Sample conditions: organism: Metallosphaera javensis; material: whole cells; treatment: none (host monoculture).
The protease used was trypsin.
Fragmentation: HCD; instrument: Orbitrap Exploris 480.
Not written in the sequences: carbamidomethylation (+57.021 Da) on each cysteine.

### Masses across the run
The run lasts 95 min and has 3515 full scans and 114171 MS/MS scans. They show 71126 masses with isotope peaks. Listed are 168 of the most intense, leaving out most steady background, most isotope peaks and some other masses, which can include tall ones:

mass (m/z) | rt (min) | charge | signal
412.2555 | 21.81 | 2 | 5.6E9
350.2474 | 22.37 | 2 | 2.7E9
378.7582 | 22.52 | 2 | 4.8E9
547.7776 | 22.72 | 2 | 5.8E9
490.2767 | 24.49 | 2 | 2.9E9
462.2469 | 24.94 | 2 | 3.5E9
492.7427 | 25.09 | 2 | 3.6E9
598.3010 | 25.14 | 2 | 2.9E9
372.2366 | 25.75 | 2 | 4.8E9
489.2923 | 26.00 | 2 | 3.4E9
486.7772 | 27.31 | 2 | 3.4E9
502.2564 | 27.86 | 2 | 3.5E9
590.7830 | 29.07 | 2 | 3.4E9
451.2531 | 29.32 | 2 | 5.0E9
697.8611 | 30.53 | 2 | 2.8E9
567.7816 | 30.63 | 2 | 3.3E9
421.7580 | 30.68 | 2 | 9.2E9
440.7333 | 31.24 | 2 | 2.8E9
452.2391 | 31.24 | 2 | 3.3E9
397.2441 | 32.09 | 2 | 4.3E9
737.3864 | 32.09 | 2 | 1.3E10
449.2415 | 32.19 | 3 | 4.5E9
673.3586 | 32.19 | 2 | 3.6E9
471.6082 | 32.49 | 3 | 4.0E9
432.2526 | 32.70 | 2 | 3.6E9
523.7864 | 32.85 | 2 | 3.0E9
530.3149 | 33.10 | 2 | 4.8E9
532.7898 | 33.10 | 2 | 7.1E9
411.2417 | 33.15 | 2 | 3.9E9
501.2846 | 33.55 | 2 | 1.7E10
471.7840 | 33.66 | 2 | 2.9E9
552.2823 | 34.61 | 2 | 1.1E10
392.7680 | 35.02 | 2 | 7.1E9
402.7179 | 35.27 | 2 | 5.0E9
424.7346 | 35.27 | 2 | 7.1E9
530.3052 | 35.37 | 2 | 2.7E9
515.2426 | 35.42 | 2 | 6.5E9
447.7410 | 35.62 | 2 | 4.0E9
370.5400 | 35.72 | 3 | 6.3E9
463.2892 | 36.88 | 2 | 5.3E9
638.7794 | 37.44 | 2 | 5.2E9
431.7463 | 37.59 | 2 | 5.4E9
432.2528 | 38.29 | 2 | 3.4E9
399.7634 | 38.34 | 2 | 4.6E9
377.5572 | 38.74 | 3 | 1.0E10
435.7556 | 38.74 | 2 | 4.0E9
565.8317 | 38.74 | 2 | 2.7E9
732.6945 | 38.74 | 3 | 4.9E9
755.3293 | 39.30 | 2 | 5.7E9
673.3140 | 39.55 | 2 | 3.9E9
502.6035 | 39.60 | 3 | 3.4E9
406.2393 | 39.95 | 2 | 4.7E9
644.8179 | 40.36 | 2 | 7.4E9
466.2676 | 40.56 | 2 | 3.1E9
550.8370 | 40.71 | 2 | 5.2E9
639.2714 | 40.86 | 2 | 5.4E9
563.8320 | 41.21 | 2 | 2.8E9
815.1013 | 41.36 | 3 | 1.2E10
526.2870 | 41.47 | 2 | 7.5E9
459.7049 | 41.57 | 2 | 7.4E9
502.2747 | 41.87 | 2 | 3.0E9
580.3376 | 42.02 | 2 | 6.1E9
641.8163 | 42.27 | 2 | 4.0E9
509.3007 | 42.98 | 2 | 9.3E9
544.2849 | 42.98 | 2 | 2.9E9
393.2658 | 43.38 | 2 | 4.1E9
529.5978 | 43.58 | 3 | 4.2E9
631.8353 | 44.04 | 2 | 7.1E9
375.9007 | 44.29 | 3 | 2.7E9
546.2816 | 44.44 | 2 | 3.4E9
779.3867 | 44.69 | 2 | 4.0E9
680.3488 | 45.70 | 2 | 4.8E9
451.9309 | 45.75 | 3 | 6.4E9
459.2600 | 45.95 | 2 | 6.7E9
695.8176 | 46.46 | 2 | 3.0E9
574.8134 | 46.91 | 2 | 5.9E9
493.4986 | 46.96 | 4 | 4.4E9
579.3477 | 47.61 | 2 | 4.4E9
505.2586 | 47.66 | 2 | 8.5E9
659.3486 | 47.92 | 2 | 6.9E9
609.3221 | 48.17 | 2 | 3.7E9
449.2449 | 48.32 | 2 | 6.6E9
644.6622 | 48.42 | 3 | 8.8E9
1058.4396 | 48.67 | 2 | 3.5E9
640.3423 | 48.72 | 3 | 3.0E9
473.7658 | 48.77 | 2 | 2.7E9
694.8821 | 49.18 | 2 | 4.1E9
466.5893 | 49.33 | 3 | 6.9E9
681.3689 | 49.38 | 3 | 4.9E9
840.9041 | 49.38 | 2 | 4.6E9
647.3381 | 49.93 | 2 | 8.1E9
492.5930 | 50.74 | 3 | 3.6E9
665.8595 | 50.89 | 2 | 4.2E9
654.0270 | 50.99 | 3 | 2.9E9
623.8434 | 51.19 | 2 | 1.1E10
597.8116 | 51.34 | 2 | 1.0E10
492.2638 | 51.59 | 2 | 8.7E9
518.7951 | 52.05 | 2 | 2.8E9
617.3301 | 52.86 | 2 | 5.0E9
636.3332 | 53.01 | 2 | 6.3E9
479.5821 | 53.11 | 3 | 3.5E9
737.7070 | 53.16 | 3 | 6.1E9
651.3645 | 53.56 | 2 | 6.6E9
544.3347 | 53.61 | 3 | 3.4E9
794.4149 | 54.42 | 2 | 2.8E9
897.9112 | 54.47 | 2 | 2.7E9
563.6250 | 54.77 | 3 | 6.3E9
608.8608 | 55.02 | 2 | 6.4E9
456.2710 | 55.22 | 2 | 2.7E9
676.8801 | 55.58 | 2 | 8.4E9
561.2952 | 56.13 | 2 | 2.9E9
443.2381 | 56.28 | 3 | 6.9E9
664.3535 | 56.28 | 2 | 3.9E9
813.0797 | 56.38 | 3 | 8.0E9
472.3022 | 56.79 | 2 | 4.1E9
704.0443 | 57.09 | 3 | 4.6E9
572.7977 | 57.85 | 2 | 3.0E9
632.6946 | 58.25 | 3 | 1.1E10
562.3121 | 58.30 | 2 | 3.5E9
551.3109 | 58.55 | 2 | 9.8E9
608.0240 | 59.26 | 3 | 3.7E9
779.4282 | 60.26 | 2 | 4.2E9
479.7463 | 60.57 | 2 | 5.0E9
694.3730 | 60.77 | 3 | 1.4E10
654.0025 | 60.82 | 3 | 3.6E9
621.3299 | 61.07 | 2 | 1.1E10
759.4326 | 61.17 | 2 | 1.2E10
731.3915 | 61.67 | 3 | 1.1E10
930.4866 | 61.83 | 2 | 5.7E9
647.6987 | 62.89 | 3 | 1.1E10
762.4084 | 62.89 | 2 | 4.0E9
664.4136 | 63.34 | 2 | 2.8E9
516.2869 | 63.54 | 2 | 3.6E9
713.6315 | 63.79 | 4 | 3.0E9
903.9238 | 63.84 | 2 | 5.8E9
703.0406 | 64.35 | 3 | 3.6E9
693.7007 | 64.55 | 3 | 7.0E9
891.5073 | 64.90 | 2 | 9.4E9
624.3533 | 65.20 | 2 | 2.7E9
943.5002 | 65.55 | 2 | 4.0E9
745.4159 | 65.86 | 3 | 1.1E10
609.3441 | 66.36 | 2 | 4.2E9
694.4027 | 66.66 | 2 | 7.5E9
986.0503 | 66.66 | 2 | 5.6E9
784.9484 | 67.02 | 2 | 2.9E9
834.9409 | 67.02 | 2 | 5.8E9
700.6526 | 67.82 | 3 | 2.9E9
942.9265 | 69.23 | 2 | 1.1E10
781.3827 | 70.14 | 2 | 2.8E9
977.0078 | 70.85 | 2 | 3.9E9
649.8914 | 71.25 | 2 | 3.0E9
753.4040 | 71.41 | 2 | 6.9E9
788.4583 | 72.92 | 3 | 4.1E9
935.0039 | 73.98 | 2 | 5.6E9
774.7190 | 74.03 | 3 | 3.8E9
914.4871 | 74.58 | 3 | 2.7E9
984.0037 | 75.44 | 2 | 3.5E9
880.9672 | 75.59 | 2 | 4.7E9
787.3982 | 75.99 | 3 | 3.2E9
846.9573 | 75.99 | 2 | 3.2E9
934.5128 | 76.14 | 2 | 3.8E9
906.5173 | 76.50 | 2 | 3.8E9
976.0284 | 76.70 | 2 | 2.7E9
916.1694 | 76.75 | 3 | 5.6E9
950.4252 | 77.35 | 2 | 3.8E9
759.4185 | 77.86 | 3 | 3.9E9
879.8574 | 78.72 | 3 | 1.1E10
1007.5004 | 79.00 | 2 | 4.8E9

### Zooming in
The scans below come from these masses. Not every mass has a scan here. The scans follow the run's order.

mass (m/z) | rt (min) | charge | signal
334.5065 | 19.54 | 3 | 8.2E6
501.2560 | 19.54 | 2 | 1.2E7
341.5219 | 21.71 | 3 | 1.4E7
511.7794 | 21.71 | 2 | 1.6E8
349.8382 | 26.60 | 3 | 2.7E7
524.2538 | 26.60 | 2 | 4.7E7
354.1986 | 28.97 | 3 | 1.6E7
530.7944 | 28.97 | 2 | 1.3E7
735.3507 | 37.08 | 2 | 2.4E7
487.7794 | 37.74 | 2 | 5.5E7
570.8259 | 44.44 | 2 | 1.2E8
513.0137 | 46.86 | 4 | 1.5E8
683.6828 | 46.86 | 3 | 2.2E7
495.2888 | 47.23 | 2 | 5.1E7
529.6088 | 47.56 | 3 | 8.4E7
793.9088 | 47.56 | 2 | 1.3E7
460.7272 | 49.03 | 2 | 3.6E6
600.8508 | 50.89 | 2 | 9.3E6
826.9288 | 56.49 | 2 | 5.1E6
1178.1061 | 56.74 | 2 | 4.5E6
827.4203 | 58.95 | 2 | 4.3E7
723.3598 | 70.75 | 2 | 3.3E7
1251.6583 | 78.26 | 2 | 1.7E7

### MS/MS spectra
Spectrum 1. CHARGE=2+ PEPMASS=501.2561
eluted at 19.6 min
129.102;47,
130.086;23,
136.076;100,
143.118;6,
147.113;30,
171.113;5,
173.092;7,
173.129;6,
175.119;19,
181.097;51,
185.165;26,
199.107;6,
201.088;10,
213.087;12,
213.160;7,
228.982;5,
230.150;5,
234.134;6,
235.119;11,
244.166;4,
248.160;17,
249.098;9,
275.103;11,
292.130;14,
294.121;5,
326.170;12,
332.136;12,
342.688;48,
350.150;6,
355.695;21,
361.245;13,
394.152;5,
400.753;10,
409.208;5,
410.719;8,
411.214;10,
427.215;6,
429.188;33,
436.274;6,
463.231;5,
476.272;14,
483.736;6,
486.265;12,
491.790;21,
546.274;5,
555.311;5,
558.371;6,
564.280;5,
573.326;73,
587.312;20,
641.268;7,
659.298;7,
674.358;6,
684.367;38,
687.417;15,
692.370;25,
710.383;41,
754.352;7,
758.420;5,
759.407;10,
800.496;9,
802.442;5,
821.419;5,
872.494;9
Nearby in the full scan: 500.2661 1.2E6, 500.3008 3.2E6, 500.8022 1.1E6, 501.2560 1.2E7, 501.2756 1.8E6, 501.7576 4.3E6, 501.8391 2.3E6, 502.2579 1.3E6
Peak assignments: y1 = 147.113, y2 = 248.160, y3 = 361.245, y4 = 476.272, y5 = 573.326, y6 = 710.383, y6²⁺ = 355.695, b2 = 292.130, b3 = 429.188, b5 = 641.268, b6 = 754.352, y1-H2O = 129.102, y1-NH3 = 130.086, y2-H2O = 230.150, y5-H2O = 555.311, y6-H2O = 692.370, y7-NH3 = 821.419, y7-H2O²⁺ = 410.719, y7-NH3²⁺ = 411.214, b2-NH3 = 275.103, internal-PD = 213.087, internal-HP = 235.119, internal-PDL = 326.170, internal-HPDL = 463.231, imm(Y) = 136.076
Call: YQHPDLTK - secure

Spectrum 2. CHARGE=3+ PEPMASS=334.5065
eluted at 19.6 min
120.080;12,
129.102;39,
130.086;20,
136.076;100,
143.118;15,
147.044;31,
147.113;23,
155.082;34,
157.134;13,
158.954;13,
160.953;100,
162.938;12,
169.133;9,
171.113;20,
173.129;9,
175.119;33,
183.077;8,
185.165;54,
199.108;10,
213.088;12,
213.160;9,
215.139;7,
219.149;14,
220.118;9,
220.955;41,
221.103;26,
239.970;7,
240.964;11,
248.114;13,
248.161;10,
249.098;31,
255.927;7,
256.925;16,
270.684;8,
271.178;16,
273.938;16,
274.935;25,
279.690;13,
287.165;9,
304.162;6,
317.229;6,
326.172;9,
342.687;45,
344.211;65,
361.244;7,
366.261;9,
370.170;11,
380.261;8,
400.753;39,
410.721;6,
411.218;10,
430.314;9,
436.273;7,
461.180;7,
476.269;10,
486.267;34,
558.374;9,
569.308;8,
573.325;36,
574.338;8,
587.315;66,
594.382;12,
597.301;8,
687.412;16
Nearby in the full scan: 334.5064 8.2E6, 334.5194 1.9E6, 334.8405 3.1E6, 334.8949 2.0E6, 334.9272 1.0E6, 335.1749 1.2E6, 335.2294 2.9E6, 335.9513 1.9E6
Same neutral mass as scan 1, at another charge and at about the same time. Recurring here: scan 1's y1, y2, y3, y4 and y5.
Peak assignments: y1 = 147.113, y2 = 248.161, y3 = 361.244, y4 = 476.269, y5 = 573.325, y5²⁺ = 287.165, y1-H2O = 129.102, y1-NH3 = 130.086, y7-H2O²⁺ = 410.721, imm(Y) = 136.076
Call: YQHPDLTK - secure

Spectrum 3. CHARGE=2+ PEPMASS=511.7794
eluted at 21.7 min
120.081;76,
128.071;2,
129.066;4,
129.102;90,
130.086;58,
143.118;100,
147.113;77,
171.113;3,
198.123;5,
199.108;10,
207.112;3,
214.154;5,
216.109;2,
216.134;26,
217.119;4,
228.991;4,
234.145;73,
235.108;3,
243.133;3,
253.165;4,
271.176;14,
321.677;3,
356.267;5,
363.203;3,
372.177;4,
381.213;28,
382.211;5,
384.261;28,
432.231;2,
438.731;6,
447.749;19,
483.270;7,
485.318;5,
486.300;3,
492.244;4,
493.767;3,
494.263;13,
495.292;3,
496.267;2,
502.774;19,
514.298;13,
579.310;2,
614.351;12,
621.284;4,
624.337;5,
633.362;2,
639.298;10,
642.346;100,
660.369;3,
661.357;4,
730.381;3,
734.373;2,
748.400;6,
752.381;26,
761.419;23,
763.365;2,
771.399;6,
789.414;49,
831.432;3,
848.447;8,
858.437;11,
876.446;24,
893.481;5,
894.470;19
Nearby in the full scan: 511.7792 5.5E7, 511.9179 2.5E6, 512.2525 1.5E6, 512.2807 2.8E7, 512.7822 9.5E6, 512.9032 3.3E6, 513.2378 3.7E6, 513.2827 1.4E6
Peak assignments: y1 = 147.113, y2 = 234.145, y3 = 381.213, y5 = 639.298, y6 = 752.381, y7²⁺ = 447.749, y8²⁺ = 483.270, b2 = 129.066, b3 = 271.176, b4 = 384.261, b6 = 642.346, b6²⁺ = 321.677, b7 = 789.414, b8 = 876.446, b8²⁺ = 438.731, y1-H2O = 129.102, y1-NH3 = 130.086, y2-H2O = 216.134, y2-NH3 = 217.119, y3-H2O = 363.203, y4-H2O = 492.244, y5-H2O = 621.284, y6-H2O = 734.373, b3-H2O = 253.165, b5-H2O = 495.292, b6-H2O = 624.337, b7-H2O = 771.399, b8-H2O = 858.437, a4 = 356.267, a6 = 614.351, a7 = 761.419, a8 = 848.447, p-H2O²⁺ = 502.774, internal-FS-CO = 207.112, internal-AK(+14.02) = 214.154, internal-FS = 235.108, internal-LE = 243.133, internal-LEE = 372.177, imm(F) = 120.081
Call: GAK(+14.02)LEEFSK - probable

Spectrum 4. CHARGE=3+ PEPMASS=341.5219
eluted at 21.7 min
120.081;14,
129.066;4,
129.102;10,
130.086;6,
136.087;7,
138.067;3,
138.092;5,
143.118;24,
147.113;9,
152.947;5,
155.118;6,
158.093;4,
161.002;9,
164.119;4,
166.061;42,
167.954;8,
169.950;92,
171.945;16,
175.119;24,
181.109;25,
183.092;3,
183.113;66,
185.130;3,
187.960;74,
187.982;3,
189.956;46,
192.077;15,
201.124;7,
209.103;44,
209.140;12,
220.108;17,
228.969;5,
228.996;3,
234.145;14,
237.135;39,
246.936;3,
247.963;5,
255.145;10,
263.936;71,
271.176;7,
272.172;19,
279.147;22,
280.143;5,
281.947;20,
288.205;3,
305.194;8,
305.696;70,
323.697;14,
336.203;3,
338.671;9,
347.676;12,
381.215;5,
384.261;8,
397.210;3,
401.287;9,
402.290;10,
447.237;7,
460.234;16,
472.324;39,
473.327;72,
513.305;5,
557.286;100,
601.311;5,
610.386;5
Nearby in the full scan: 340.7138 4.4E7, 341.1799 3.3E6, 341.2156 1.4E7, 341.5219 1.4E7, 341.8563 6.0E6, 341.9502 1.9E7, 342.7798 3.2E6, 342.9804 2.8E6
Peak assignments: y1 = 147.113, y2 = 234.145, y3 = 381.215, b2 = 129.066, b3 = 271.176, b4 = 384.261, b5 = 513.305, y1-H2O = 129.102, y1-NH3 = 130.086, imm(F) = 120.081
Call: GAK(+14.02)LEEFSK - uncertain

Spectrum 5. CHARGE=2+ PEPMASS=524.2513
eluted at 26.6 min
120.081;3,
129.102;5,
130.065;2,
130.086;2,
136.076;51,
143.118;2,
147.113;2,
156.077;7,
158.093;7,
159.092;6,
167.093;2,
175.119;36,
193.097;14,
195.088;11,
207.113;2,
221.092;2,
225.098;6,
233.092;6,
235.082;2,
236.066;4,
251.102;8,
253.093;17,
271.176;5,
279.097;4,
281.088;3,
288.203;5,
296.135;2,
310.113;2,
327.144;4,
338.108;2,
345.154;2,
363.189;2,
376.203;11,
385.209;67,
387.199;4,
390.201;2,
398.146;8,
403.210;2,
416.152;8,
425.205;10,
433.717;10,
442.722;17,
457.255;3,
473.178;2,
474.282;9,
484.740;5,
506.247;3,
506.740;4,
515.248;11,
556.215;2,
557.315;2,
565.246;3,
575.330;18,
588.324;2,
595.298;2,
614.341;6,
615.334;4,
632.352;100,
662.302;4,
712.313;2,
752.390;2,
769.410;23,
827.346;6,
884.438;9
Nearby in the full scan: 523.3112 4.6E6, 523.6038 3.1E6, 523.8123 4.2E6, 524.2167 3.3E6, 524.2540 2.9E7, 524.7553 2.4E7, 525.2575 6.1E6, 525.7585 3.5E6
Peak assignments: y1 = 175.119, y2 = 288.203, y3 = 474.282, y4 = 575.330, y5 = 632.352, y6 = 769.410, y6²⁺ = 385.209, y7 = 884.438, y7²⁺ = 442.722, b2 = 279.097, b4 = 473.178, y1-NH3 = 158.093, y2-NH3 = 271.176, y3-NH3 = 457.255, y4-H2O = 557.315, y5-H2O = 614.341, y6-NH3 = 752.390, y6-H2O²⁺ = 376.203, y7-H2O²⁺ = 433.717, b3-H2O = 398.146, b5-H2O = 556.215, a2 = 251.102, p-H2O²⁺ = 515.248, internal-HG-CO = 167.093, internal-HG = 195.088, internal-DH-CO = 225.098, internal-DH = 253.093, internal-HGT = 296.135, internal-DHG = 310.113, internal-GTW-H2O = 327.144, internal-GTW = 345.154, imm(Y) = 136.076, imm(W) = 159.092
Call: YDHGTWLR - probable

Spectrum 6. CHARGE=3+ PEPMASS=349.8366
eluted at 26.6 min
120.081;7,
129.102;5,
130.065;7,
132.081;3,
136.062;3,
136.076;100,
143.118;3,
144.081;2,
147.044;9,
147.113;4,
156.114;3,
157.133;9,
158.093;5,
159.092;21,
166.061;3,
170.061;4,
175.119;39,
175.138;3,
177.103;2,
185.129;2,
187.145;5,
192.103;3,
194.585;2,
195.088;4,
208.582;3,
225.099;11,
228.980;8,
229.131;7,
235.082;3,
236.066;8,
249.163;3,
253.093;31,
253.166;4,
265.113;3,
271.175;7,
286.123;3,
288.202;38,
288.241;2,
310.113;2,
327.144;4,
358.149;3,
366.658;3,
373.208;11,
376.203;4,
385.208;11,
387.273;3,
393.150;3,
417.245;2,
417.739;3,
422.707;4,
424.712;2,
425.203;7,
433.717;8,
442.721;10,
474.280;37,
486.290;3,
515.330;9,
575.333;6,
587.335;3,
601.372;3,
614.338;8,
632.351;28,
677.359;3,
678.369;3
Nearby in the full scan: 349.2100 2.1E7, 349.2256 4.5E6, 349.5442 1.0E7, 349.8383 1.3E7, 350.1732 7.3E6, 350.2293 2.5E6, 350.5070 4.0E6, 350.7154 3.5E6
The same neutral mass as scan 5, in a different charge state and at about the same time. The peaks in common include that scan's y1, y2, y3, y4, y5, y6²⁺ and y7²⁺.
Peak assignments: y1 = 175.119, y2 = 288.202, y3 = 474.280, y4 = 575.333, y5 = 632.351, y6²⁺ = 385.208, y7²⁺ = 442.721, b3²⁺ = 208.582, y1-NH3 = 158.093, y2-NH3 = 271.175, y3-NH3²⁺ = 229.131, y5-H2O = 614.338, y6-H2O²⁺ = 376.203, y7-H2O²⁺ = 433.717, internal-HG = 195.088, internal-DH-CO = 225.099, internal-DH = 253.093, internal-DHG = 310.113, imm(Y) = 136.076, imm(W) = 159.092
Call: YDHGTWLR - probable

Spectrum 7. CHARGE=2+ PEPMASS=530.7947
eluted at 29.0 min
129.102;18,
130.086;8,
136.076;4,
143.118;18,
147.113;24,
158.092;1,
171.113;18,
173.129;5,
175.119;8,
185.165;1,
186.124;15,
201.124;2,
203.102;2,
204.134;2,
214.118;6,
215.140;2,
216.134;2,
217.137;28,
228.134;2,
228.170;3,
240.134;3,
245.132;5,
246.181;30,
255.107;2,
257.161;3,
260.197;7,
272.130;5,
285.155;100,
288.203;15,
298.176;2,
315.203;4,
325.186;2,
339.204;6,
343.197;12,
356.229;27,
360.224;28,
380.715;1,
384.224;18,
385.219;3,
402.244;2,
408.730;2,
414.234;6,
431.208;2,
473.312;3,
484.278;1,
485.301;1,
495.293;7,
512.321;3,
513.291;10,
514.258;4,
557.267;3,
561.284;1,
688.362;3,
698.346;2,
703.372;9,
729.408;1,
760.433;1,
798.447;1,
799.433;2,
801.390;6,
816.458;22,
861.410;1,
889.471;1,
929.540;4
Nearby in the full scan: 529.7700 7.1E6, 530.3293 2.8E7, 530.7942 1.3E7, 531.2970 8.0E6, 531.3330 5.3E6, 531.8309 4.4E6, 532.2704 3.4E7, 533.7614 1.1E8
Peak assignments: y1 = 147.113, y2 = 260.197, y6 = 703.372, y7 = 816.458, y7²⁺ = 408.730, y8 = 929.540, b2 = 245.132, b7 = 801.390, y1-H2O = 129.102, y1-NH3 = 130.086, y4-H2O²⁺ = 257.161, y7-H2O = 798.447, y7-NH3 = 799.433, a2 = 217.137, internal-RDL = 385.219
Call: MILGDRDLK - secure

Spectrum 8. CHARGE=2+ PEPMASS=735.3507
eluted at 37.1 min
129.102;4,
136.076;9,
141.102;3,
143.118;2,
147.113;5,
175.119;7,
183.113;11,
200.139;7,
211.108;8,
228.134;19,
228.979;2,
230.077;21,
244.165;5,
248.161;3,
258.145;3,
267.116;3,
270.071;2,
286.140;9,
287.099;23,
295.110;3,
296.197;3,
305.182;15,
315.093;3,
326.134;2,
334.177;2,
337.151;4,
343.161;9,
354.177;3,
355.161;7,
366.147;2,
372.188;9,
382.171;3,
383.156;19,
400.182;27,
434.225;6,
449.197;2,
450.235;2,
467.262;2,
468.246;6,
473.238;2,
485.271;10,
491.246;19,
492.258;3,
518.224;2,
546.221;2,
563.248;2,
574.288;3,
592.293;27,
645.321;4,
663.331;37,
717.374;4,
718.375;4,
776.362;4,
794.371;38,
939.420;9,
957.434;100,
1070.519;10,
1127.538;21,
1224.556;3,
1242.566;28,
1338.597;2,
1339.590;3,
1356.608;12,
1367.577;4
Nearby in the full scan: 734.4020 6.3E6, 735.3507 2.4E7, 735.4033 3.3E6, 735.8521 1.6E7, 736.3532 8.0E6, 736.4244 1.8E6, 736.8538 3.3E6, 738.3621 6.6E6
Peak assignments: y1 = 147.113, y9 = 957.434, y10 = 1070.519, y11 = 1127.538, y12 = 1242.566, y13 = 1356.608, b2 = 228.134, b3 = 343.161, b4 = 400.182, y1-H2O = 129.102, y9-H2O = 939.420, y12-H2O = 1224.556, y13-H2O = 1338.597, y13-NH3 = 1339.590, b2-NH3 = 211.108, b3-NH3 = 326.134, b4-H2O = 382.171, b4-NH3 = 383.156, a2 = 200.139, a4 = 372.188, internal-ND = 230.077, internal-DGI = 286.140, internal-NDG = 287.099
Call: INDGIFM(+31.99)AVGEGSK - outside chance

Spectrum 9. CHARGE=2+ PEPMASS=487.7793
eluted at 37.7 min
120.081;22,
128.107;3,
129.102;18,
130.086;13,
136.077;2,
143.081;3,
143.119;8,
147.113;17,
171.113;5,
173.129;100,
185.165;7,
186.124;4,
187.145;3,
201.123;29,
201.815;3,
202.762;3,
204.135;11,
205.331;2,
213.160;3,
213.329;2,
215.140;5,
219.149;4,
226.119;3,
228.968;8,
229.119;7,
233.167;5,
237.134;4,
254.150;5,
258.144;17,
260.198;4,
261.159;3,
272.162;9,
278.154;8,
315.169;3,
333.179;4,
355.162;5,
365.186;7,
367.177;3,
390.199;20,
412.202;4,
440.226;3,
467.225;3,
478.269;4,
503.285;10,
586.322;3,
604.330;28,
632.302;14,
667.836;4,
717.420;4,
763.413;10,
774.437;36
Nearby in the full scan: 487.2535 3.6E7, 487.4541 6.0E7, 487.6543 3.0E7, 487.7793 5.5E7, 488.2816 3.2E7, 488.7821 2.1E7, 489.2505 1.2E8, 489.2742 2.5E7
Peak assignments: y1 = 147.113, y2 = 204.135, y3 = 333.179, y4 = 390.199, y5 = 503.285, y6 = 604.330, y7 = 717.420, y8 = 774.437, b2 = 201.123, b3 = 258.144, y1-H2O = 129.102, y1-NH3 = 130.086, y2-H2O = 186.124, y3-H2O = 315.169, y6-H2O = 586.322, a2 = 173.129, internal-LG-CO = 143.119, internal-LG = 171.113, internal-IT-CO = 187.145, internal-IT = 215.140, internal-GIT-H2O = 254.150, internal-GIT = 272.162
Call: SLGITIGEGK - secure

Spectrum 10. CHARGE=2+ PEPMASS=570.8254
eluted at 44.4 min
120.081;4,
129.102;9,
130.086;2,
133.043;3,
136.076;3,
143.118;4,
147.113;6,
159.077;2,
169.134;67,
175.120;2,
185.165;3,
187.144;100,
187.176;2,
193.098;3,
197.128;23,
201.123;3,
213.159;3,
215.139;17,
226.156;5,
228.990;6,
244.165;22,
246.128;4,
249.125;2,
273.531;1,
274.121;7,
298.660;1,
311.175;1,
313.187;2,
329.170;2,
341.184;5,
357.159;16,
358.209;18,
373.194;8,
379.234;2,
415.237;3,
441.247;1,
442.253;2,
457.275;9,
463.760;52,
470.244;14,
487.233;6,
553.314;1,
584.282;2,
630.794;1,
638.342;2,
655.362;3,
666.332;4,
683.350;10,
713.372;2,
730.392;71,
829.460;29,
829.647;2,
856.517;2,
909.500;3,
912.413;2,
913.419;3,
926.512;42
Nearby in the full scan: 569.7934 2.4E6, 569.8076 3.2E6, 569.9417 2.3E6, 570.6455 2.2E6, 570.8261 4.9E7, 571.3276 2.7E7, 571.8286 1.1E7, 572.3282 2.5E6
Peak assignments: y1 = 147.113, y2 = 244.165, y3 = 358.209, y4 = 457.275, y6 = 730.392, y7 = 829.460, y7²⁺ = 415.237, y8 = 926.512, y8²⁺ = 463.760, b2 = 215.139, y1-H2O = 129.102, y1-NH3 = 130.086, y2-H2O = 226.156, y3-NH3 = 341.184, y6-NH3 = 713.372, b2-H2O = 197.128, a2 = 187.144, internal-LV-CO = 185.165, internal-LV = 213.159, internal-CL-CO = 246.128, internal-CL = 274.121, internal-PVC = 357.159, internal-LPVC = 470.244, internal-CLVN = 487.233, internal-PVCLVN = 683.350, imm(C(cam)) = 133.043
Call: TLPVCLVNPK - secure

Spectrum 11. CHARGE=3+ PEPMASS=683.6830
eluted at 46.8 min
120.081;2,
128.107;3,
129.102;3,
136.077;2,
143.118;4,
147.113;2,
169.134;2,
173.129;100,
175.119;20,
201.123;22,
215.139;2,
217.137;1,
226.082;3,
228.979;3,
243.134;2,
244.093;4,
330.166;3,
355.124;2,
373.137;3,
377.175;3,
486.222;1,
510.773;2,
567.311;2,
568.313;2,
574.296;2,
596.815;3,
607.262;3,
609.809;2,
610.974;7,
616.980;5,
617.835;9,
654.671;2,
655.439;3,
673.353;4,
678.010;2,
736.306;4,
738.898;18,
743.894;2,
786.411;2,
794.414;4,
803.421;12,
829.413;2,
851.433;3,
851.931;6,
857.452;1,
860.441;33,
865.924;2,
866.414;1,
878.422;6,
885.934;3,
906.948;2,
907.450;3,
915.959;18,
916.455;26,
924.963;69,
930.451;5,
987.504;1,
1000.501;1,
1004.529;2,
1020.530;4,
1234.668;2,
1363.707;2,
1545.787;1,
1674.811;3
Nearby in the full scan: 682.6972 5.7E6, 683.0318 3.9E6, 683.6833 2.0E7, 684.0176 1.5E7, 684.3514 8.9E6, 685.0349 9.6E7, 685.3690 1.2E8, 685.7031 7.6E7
Peak assignments: y1 = 175.119, y3 = 377.175, y5 = 607.262, y6 = 736.306, y7 = 878.422, y8 = 1020.530, y8²⁺ = 510.773, y9²⁺ = 567.311, y10 = 1234.668, y10²⁺ = 617.835, y11 = 1363.707, y12²⁺ = 738.898, y13²⁺ = 803.421, y14²⁺ = 860.441, y15²⁺ = 924.963, y15³⁺ = 616.980, y16³⁺ = 654.671, b2 = 201.123, b3 = 330.166, y11-H2O²⁺ = 673.353, y13-H2O²⁺ = 794.414, y14-H2O²⁺ = 851.433, y14-NH3²⁺ = 851.931, y15-H2O²⁺ = 915.959, y15-NH3²⁺ = 916.455, a2 = 173.129, p-NH3³⁺ = 678.010, internal-TL = 215.139, internal-EN-H2O = 226.082, internal-IE = 243.134, internal-EN = 244.093, internal-ENE-H2O = 355.124, internal-ENE = 373.137, internal-IENE = 486.222
Call: SIENEIETLK(+14.02)K(+14.02)ETESDR - probable

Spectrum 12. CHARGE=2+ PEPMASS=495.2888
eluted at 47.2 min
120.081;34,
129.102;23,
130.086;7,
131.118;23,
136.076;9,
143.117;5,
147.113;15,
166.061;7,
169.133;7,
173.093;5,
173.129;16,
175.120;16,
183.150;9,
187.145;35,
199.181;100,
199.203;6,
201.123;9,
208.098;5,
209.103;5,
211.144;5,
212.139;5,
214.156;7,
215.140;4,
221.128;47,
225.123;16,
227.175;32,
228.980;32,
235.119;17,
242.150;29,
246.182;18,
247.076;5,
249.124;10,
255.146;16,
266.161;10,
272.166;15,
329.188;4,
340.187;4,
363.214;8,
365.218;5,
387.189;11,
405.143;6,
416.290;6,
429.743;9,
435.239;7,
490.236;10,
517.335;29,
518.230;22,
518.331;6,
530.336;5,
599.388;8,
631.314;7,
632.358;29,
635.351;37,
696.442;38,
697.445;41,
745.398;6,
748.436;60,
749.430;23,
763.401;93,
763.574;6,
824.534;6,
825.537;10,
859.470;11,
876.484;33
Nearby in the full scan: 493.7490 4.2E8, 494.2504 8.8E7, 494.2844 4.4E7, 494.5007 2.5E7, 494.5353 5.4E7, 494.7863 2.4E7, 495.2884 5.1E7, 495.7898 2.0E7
Peak assignments: y1 = 147.113, y2 = 246.182, y4 = 416.290, y5 = 517.335, y6 = 632.358, y7 = 763.401, y8 = 876.484, b2 = 227.175, b6 = 631.314, y1-H2O = 129.102, y1-NH3 = 130.086, y7-H2O = 745.398, y8-NH3 = 859.470, y8-H2O²⁺ = 429.743, a2 = 199.181, internal-DTGL = 387.189, internal-MDTG = 405.143
Call: LLMDTGLVK - secure

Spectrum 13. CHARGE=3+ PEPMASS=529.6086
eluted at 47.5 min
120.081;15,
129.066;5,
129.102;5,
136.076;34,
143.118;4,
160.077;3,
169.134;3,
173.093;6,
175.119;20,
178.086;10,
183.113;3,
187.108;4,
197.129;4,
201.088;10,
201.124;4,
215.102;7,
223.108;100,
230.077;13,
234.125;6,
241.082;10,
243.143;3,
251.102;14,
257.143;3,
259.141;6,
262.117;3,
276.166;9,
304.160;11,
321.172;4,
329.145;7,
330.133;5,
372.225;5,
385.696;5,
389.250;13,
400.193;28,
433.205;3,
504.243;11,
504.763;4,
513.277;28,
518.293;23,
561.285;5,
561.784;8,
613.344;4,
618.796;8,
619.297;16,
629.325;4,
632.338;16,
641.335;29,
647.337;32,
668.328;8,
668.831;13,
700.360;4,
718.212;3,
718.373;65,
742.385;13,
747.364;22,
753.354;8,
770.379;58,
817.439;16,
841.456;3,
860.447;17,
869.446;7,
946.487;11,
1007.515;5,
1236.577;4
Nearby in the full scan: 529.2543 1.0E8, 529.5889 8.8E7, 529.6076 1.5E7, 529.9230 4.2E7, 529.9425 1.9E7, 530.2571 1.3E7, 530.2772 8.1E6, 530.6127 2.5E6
Peak assignments: y1 = 175.119, y2 = 276.166, y3 = 389.250, y4 = 518.293, y5 = 647.337, y6 = 718.373, y7 = 817.439, y8 = 946.487, b3 = 400.193, b4 = 513.277, b4²⁺ = 257.143, b5 = 641.335, b5²⁺ = 321.172, b6 = 770.379, b6²⁺ = 385.696, b7 = 869.446, y2-NH3 = 259.141, y3-NH3 = 372.225, y5-H2O = 629.325, y6-H2O = 700.360, b6-NH3 = 753.354, a5 = 613.344, a6 = 742.385, a7 = 841.456, internal-AE-CO = 173.093, internal-AE = 201.088
Call: RQDLQEVAEELTR - secure

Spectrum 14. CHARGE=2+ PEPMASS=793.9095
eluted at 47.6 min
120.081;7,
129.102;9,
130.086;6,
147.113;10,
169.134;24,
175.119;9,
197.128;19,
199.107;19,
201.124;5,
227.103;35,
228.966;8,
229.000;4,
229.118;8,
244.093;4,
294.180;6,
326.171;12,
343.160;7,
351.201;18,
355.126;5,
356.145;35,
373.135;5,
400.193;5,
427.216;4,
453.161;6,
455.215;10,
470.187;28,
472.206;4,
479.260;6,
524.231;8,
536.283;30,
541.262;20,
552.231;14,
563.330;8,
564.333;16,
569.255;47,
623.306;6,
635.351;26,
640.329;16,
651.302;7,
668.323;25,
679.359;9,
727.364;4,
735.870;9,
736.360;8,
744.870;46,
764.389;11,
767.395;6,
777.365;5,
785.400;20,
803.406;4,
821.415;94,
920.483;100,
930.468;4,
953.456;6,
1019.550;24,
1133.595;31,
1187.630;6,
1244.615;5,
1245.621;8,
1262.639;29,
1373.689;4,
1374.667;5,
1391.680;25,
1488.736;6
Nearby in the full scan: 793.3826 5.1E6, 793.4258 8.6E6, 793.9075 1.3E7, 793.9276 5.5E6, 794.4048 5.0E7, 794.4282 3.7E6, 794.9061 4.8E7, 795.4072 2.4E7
Peak assignments: y1 = 175.119, y10 = 1187.630, b3 = 400.193, p-NH3²⁺ = 785.400
Call: RQDLQEVAEELTR - uncertain
Likely also present: VPEENVVGEVGQGFK (2+, m/z 794.40): y1 = 147.113, b2 = 197.128, y2 = 294.180, b3 = 326.171, y3 = 351.201, b4 = 455.215, y4 = 479.260, y5 = 536.283, b5 = 569.255, y6 = 635.351, b6 = 668.323, y7 = 764.389, b7 = 767.395, y8 = 821.415, y9 = 920.483, b9 = 953.456, y10 = 1019.550, y11 = 1133.595, y12 = 1262.639, y13 = 1391.680, y14 = 1488.736

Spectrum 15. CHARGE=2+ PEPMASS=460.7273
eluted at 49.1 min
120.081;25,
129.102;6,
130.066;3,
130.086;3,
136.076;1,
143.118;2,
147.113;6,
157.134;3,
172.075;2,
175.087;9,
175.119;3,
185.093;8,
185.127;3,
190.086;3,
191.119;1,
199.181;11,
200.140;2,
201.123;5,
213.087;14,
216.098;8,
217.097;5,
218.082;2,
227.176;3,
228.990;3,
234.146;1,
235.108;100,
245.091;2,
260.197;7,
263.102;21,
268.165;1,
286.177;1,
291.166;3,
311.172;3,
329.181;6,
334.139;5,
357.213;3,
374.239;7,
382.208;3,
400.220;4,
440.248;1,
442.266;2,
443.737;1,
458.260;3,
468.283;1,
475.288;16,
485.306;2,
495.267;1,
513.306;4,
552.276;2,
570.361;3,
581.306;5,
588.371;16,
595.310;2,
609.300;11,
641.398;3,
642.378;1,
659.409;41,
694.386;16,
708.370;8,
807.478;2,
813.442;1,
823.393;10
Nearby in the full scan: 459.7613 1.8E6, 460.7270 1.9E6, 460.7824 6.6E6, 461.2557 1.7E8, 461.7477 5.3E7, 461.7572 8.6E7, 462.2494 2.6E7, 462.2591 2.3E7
Peak assignments: y1 = 147.113, y2 = 234.146, y3 = 291.166, y6 = 552.276, y7 = 609.300, y8 = 708.370, y9 = 823.393, b2 = 213.087, y1-H2O = 129.102, y1-NH3 = 130.086, a2 = 185.093, imm(F) = 120.081
Call: PDVGGGFGSK - secure

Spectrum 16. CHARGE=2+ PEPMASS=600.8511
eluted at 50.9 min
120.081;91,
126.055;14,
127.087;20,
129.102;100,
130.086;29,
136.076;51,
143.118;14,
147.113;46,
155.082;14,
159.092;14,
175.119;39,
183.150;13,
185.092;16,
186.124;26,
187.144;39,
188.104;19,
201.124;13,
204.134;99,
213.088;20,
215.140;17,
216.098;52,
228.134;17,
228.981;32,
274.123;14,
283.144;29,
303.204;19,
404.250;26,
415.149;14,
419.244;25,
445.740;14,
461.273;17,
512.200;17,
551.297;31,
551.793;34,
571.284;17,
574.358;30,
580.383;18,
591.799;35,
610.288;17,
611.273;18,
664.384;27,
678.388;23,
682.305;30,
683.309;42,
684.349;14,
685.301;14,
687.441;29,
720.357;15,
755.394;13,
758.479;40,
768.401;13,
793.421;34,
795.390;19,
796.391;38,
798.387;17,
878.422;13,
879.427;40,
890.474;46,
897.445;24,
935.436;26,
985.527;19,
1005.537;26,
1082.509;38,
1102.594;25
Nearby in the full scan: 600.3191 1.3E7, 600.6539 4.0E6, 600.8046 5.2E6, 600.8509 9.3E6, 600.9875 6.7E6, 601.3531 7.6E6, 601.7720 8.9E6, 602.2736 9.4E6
Peak assignments: y1 = 147.113, y4 = 461.273, y5 = 574.358, y6 = 687.441, y7 = 758.479, b2 = 216.098, y1-H2O = 129.102, y1-NH3 = 130.086, a2 = 188.104
Call: NTNLAILNLSK - probable

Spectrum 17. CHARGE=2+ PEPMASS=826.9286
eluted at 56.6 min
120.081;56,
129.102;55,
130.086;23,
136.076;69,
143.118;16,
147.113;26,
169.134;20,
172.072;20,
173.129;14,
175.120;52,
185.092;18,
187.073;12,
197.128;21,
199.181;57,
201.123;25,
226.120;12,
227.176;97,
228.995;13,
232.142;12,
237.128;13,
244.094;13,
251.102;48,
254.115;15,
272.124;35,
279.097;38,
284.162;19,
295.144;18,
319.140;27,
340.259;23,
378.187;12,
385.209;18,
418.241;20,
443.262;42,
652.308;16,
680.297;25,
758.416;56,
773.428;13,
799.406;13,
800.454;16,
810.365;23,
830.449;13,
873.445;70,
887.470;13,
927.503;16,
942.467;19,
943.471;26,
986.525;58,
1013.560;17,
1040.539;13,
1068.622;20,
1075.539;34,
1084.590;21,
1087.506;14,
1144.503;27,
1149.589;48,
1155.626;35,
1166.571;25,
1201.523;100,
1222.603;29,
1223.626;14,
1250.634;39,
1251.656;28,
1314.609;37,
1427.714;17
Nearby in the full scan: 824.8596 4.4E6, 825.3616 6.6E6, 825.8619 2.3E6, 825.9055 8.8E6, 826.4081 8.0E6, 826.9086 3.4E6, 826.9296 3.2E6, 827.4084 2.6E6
Peak assignments: y1 = 175.120, y7 = 758.416, y8 = 873.445, y9 = 986.525, y10 = 1149.589, y11 = 1250.634, b2-H2O = 185.092, b3-H2O = 272.124, b4-H2O = 385.209, imm(Y) = 136.076
Call: TTSLTYIDGENGILR - probable
Likely also present: ILLLGGGGYNYDATAR (2+, m/z 827.43): b2 = 227.176, b3 = 340.259, y4 = 418.241, y11 = 1144.503, y12 = 1201.523, y13 = 1314.609

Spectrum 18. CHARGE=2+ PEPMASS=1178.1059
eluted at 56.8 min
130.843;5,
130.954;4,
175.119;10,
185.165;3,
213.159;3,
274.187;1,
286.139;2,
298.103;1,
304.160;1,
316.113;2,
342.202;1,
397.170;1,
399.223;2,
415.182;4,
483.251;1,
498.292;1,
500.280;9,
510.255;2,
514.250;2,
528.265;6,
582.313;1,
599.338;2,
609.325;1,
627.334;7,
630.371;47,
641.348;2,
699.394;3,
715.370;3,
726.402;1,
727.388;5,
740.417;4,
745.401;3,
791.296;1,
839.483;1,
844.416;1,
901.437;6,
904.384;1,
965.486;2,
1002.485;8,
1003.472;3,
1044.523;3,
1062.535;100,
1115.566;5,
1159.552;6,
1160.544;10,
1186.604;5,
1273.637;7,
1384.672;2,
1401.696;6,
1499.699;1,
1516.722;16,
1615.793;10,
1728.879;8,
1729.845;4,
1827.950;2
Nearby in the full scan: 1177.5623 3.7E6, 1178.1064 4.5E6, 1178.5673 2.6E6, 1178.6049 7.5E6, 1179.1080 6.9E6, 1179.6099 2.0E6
Peak assignments: y1 = 175.119, y2 = 304.160, y4 = 500.280, y6 = 715.370, y7 = 844.416, y8 = 901.437, y9 = 1002.485, y10 = 1115.566, y11 = 1186.604, y12 = 1273.637, y13 = 1401.696, y14 = 1516.722, y15 = 1615.793, y16 = 1728.879, y17 = 1827.950, b2 = 213.159, b3 = 342.202, b4 = 399.223, b5 = 528.265, b6 = 627.334, b7 = 740.417, b8 = 839.483, y4-NH3 = 483.251, y13-NH3 = 1384.672, y14-NH3 = 1499.699, b5-H2O = 510.255, b6-H2O = 609.325, a2 = 185.165, a6 = 599.338, internal-VEG = 286.139, internal-EGE-H2O = 298.103, internal-EGE = 316.113, internal-VEGE = 415.182
Call: IVEGEVLVDQSALTGESQPVER - secure

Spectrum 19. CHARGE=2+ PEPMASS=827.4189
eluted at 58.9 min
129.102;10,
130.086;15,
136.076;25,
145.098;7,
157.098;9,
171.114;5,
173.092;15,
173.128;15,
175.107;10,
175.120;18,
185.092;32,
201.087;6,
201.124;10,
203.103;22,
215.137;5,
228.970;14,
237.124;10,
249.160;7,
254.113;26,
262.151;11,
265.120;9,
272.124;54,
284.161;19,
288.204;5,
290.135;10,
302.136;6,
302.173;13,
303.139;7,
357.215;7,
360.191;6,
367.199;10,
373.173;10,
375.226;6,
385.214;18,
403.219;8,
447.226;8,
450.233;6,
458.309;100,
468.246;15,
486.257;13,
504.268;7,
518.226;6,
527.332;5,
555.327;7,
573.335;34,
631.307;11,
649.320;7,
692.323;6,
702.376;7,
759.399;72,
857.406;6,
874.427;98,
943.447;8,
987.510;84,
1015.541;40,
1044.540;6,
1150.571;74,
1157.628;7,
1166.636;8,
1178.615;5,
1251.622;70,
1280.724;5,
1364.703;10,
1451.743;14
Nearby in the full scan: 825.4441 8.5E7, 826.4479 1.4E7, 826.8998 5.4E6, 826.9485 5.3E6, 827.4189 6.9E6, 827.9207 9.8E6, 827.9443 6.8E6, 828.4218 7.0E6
Compared with scan 17, this peptide measures about 0.98 Da heavier. Recurring here: that scan's y1. Shifted by that mass: scan 17's y7 to 759.399, y8 to 874.427, y9 to 987.510, y10 to 1150.571, y11 to 1251.622.
Peak assignments: y1 = 175.120, y2 = 288.204, y4 = 458.309, y5 = 573.335, y6 = 702.376, y7 = 759.399, y8 = 874.427, y9 = 987.510, y10 = 1150.571, y11 = 1251.622, y12 = 1364.703, y13 = 1451.743, b2 = 203.103, b3 = 290.135, b4 = 403.219, b5 = 504.268, y8-NH3 = 857.406, b2-H2O = 185.092, b3-H2O = 272.124, b5-H2O = 486.257, b6-H2O = 649.320, a2 = 175.107, a4 = 375.226, internal-GI = 171.114, internal-SL-CO = 173.128, internal-SL = 201.124, internal-LT = 215.137, internal-TY-CO = 237.124, internal-TY = 265.120, internal-TSL-H2O = 284.161, internal-TSL = 302.173, imm(Y) = 136.076
Call: TTSLTYIDGEN(+0.98)GILR - secure

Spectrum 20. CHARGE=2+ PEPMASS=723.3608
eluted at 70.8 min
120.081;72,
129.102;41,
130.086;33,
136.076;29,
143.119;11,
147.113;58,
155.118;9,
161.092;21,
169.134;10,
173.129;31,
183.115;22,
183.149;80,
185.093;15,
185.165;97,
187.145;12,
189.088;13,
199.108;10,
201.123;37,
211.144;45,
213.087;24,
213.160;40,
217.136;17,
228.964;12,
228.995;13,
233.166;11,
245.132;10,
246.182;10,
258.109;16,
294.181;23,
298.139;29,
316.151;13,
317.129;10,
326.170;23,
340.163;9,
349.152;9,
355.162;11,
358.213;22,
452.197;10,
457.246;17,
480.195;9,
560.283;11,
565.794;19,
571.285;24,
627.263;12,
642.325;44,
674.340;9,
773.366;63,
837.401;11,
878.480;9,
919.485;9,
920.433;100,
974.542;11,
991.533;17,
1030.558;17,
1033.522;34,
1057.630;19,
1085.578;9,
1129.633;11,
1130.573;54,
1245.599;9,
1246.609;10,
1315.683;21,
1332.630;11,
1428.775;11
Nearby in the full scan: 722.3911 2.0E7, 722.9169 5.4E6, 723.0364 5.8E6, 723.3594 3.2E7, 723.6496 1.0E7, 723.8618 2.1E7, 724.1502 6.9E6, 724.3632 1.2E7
Peak assignments: y1 = 147.113, y2 = 294.181, y3 = 457.246, y4 = 571.285, y5 = 642.325, y6 = 773.366, y7 = 920.433, y8 = 1033.522, y9 = 1130.573, y9²⁺ = 565.794, y10 = 1245.599, y11 = 1332.630, b2 = 201.123, b3 = 316.151, y1-H2O = 129.102, y1-NH3 = 130.086, b2-H2O = 183.115, b3-H2O = 298.139, a2 = 173.129, internal-PL-CO = 183.149, internal-DP-CO = 185.093, internal-PL = 211.144, internal-DP = 213.087, internal-MAN = 317.129, internal-DPL = 326.170, internal-ANY = 349.152, internal-PLF = 358.213, internal-MANY = 480.195, imm(F) = 120.081, imm(Y) = 136.076, y10+i = 1246.609
Call: LSDPLFMANYFK - secure

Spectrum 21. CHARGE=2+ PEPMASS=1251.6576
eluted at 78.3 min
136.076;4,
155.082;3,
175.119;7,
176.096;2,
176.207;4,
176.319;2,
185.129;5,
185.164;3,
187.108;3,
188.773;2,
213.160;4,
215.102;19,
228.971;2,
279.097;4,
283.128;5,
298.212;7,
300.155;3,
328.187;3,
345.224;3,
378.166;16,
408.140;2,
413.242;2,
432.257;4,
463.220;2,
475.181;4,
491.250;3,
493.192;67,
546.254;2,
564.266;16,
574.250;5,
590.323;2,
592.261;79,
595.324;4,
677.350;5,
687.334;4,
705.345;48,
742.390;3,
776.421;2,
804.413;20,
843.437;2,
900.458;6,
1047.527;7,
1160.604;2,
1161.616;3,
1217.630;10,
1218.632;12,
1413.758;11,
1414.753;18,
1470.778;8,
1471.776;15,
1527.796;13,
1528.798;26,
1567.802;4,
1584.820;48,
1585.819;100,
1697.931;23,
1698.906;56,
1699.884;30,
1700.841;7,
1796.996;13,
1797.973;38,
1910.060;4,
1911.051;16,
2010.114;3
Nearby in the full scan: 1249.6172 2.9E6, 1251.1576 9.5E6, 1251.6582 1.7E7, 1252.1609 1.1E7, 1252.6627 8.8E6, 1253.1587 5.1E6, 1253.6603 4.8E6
Peak assignments: y1 = 175.119, y3 = 345.224, y4 = 432.257, y5 = 595.324, y6 = 742.390, y7 = 843.437, y8 = 900.458, y9 = 1047.527, y10 = 1160.604, y11 = 1217.630, y13 = 1413.758, y14 = 1470.778, y15 = 1527.796, y16 = 1584.820, y19 = 1910.060, b4 = 493.192, b5 = 592.261, b6 = 705.345, b7 = 804.413, y16-NH3 = 1567.802, b4-H2O = 475.181, b5-H2O = 574.250, b6-H2O = 687.334, a5 = 564.266, a6 = 677.350, a7 = 776.421, internal-GP = 155.082, internal-VI-CO = 185.164, internal-VI = 213.160, imm(Y) = 136.076, y10+i = 1161.616, y11+i = 1218.632, y13+i = 1414.753, y14+i = 1471.776, y15+i = 1528.798, y16+i = 1585.819, y19+i = 1911.051
Call: AEYEVIVIGGGPVGLFGTFYSGLR as its M+1 isotope - secure

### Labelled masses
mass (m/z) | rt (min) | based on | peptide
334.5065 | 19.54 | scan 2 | YQHPDLTK
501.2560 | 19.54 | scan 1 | YQHPDLTK
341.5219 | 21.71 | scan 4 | GAK(+14.02)LEEFSK (only a guess)
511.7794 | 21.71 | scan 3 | GAK(+14.02)LEEFSK
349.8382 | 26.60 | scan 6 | YDHGTWLR
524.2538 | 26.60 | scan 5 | YDHGTWLR
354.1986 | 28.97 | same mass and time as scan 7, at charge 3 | MILGDRDLK
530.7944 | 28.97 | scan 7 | MILGDRDLK
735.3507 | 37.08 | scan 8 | INDGIFM(+31.99)AVGEGSK (only a guess)
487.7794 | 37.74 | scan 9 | SLGITIGEGK
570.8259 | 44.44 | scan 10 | TLPVCLVNPK
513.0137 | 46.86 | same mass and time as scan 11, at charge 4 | SIENEIETLK(+14.02)K(+14.02)ETESDR
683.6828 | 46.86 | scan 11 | SIENEIETLK(+14.02)K(+14.02)ETESDR
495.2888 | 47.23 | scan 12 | LLMDTGLVK
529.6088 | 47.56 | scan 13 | RQDLQEVAEELTR
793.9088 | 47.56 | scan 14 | RQDLQEVAEELTR (uncertain)
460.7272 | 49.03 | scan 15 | PDVGGGFGSK
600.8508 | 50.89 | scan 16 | NTNLAILNLSK
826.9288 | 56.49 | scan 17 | TTSLTYIDGENGILR
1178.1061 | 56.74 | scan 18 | IVEGEVLVDQSALTGESQPVER
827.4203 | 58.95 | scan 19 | TTSLTYIDGEN(+0.98)GILR
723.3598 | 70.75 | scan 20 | LSDPLFMANYFK
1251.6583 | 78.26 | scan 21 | AEYEVIVIGGGPVGLFGTFYSGLR as its M+1 isotope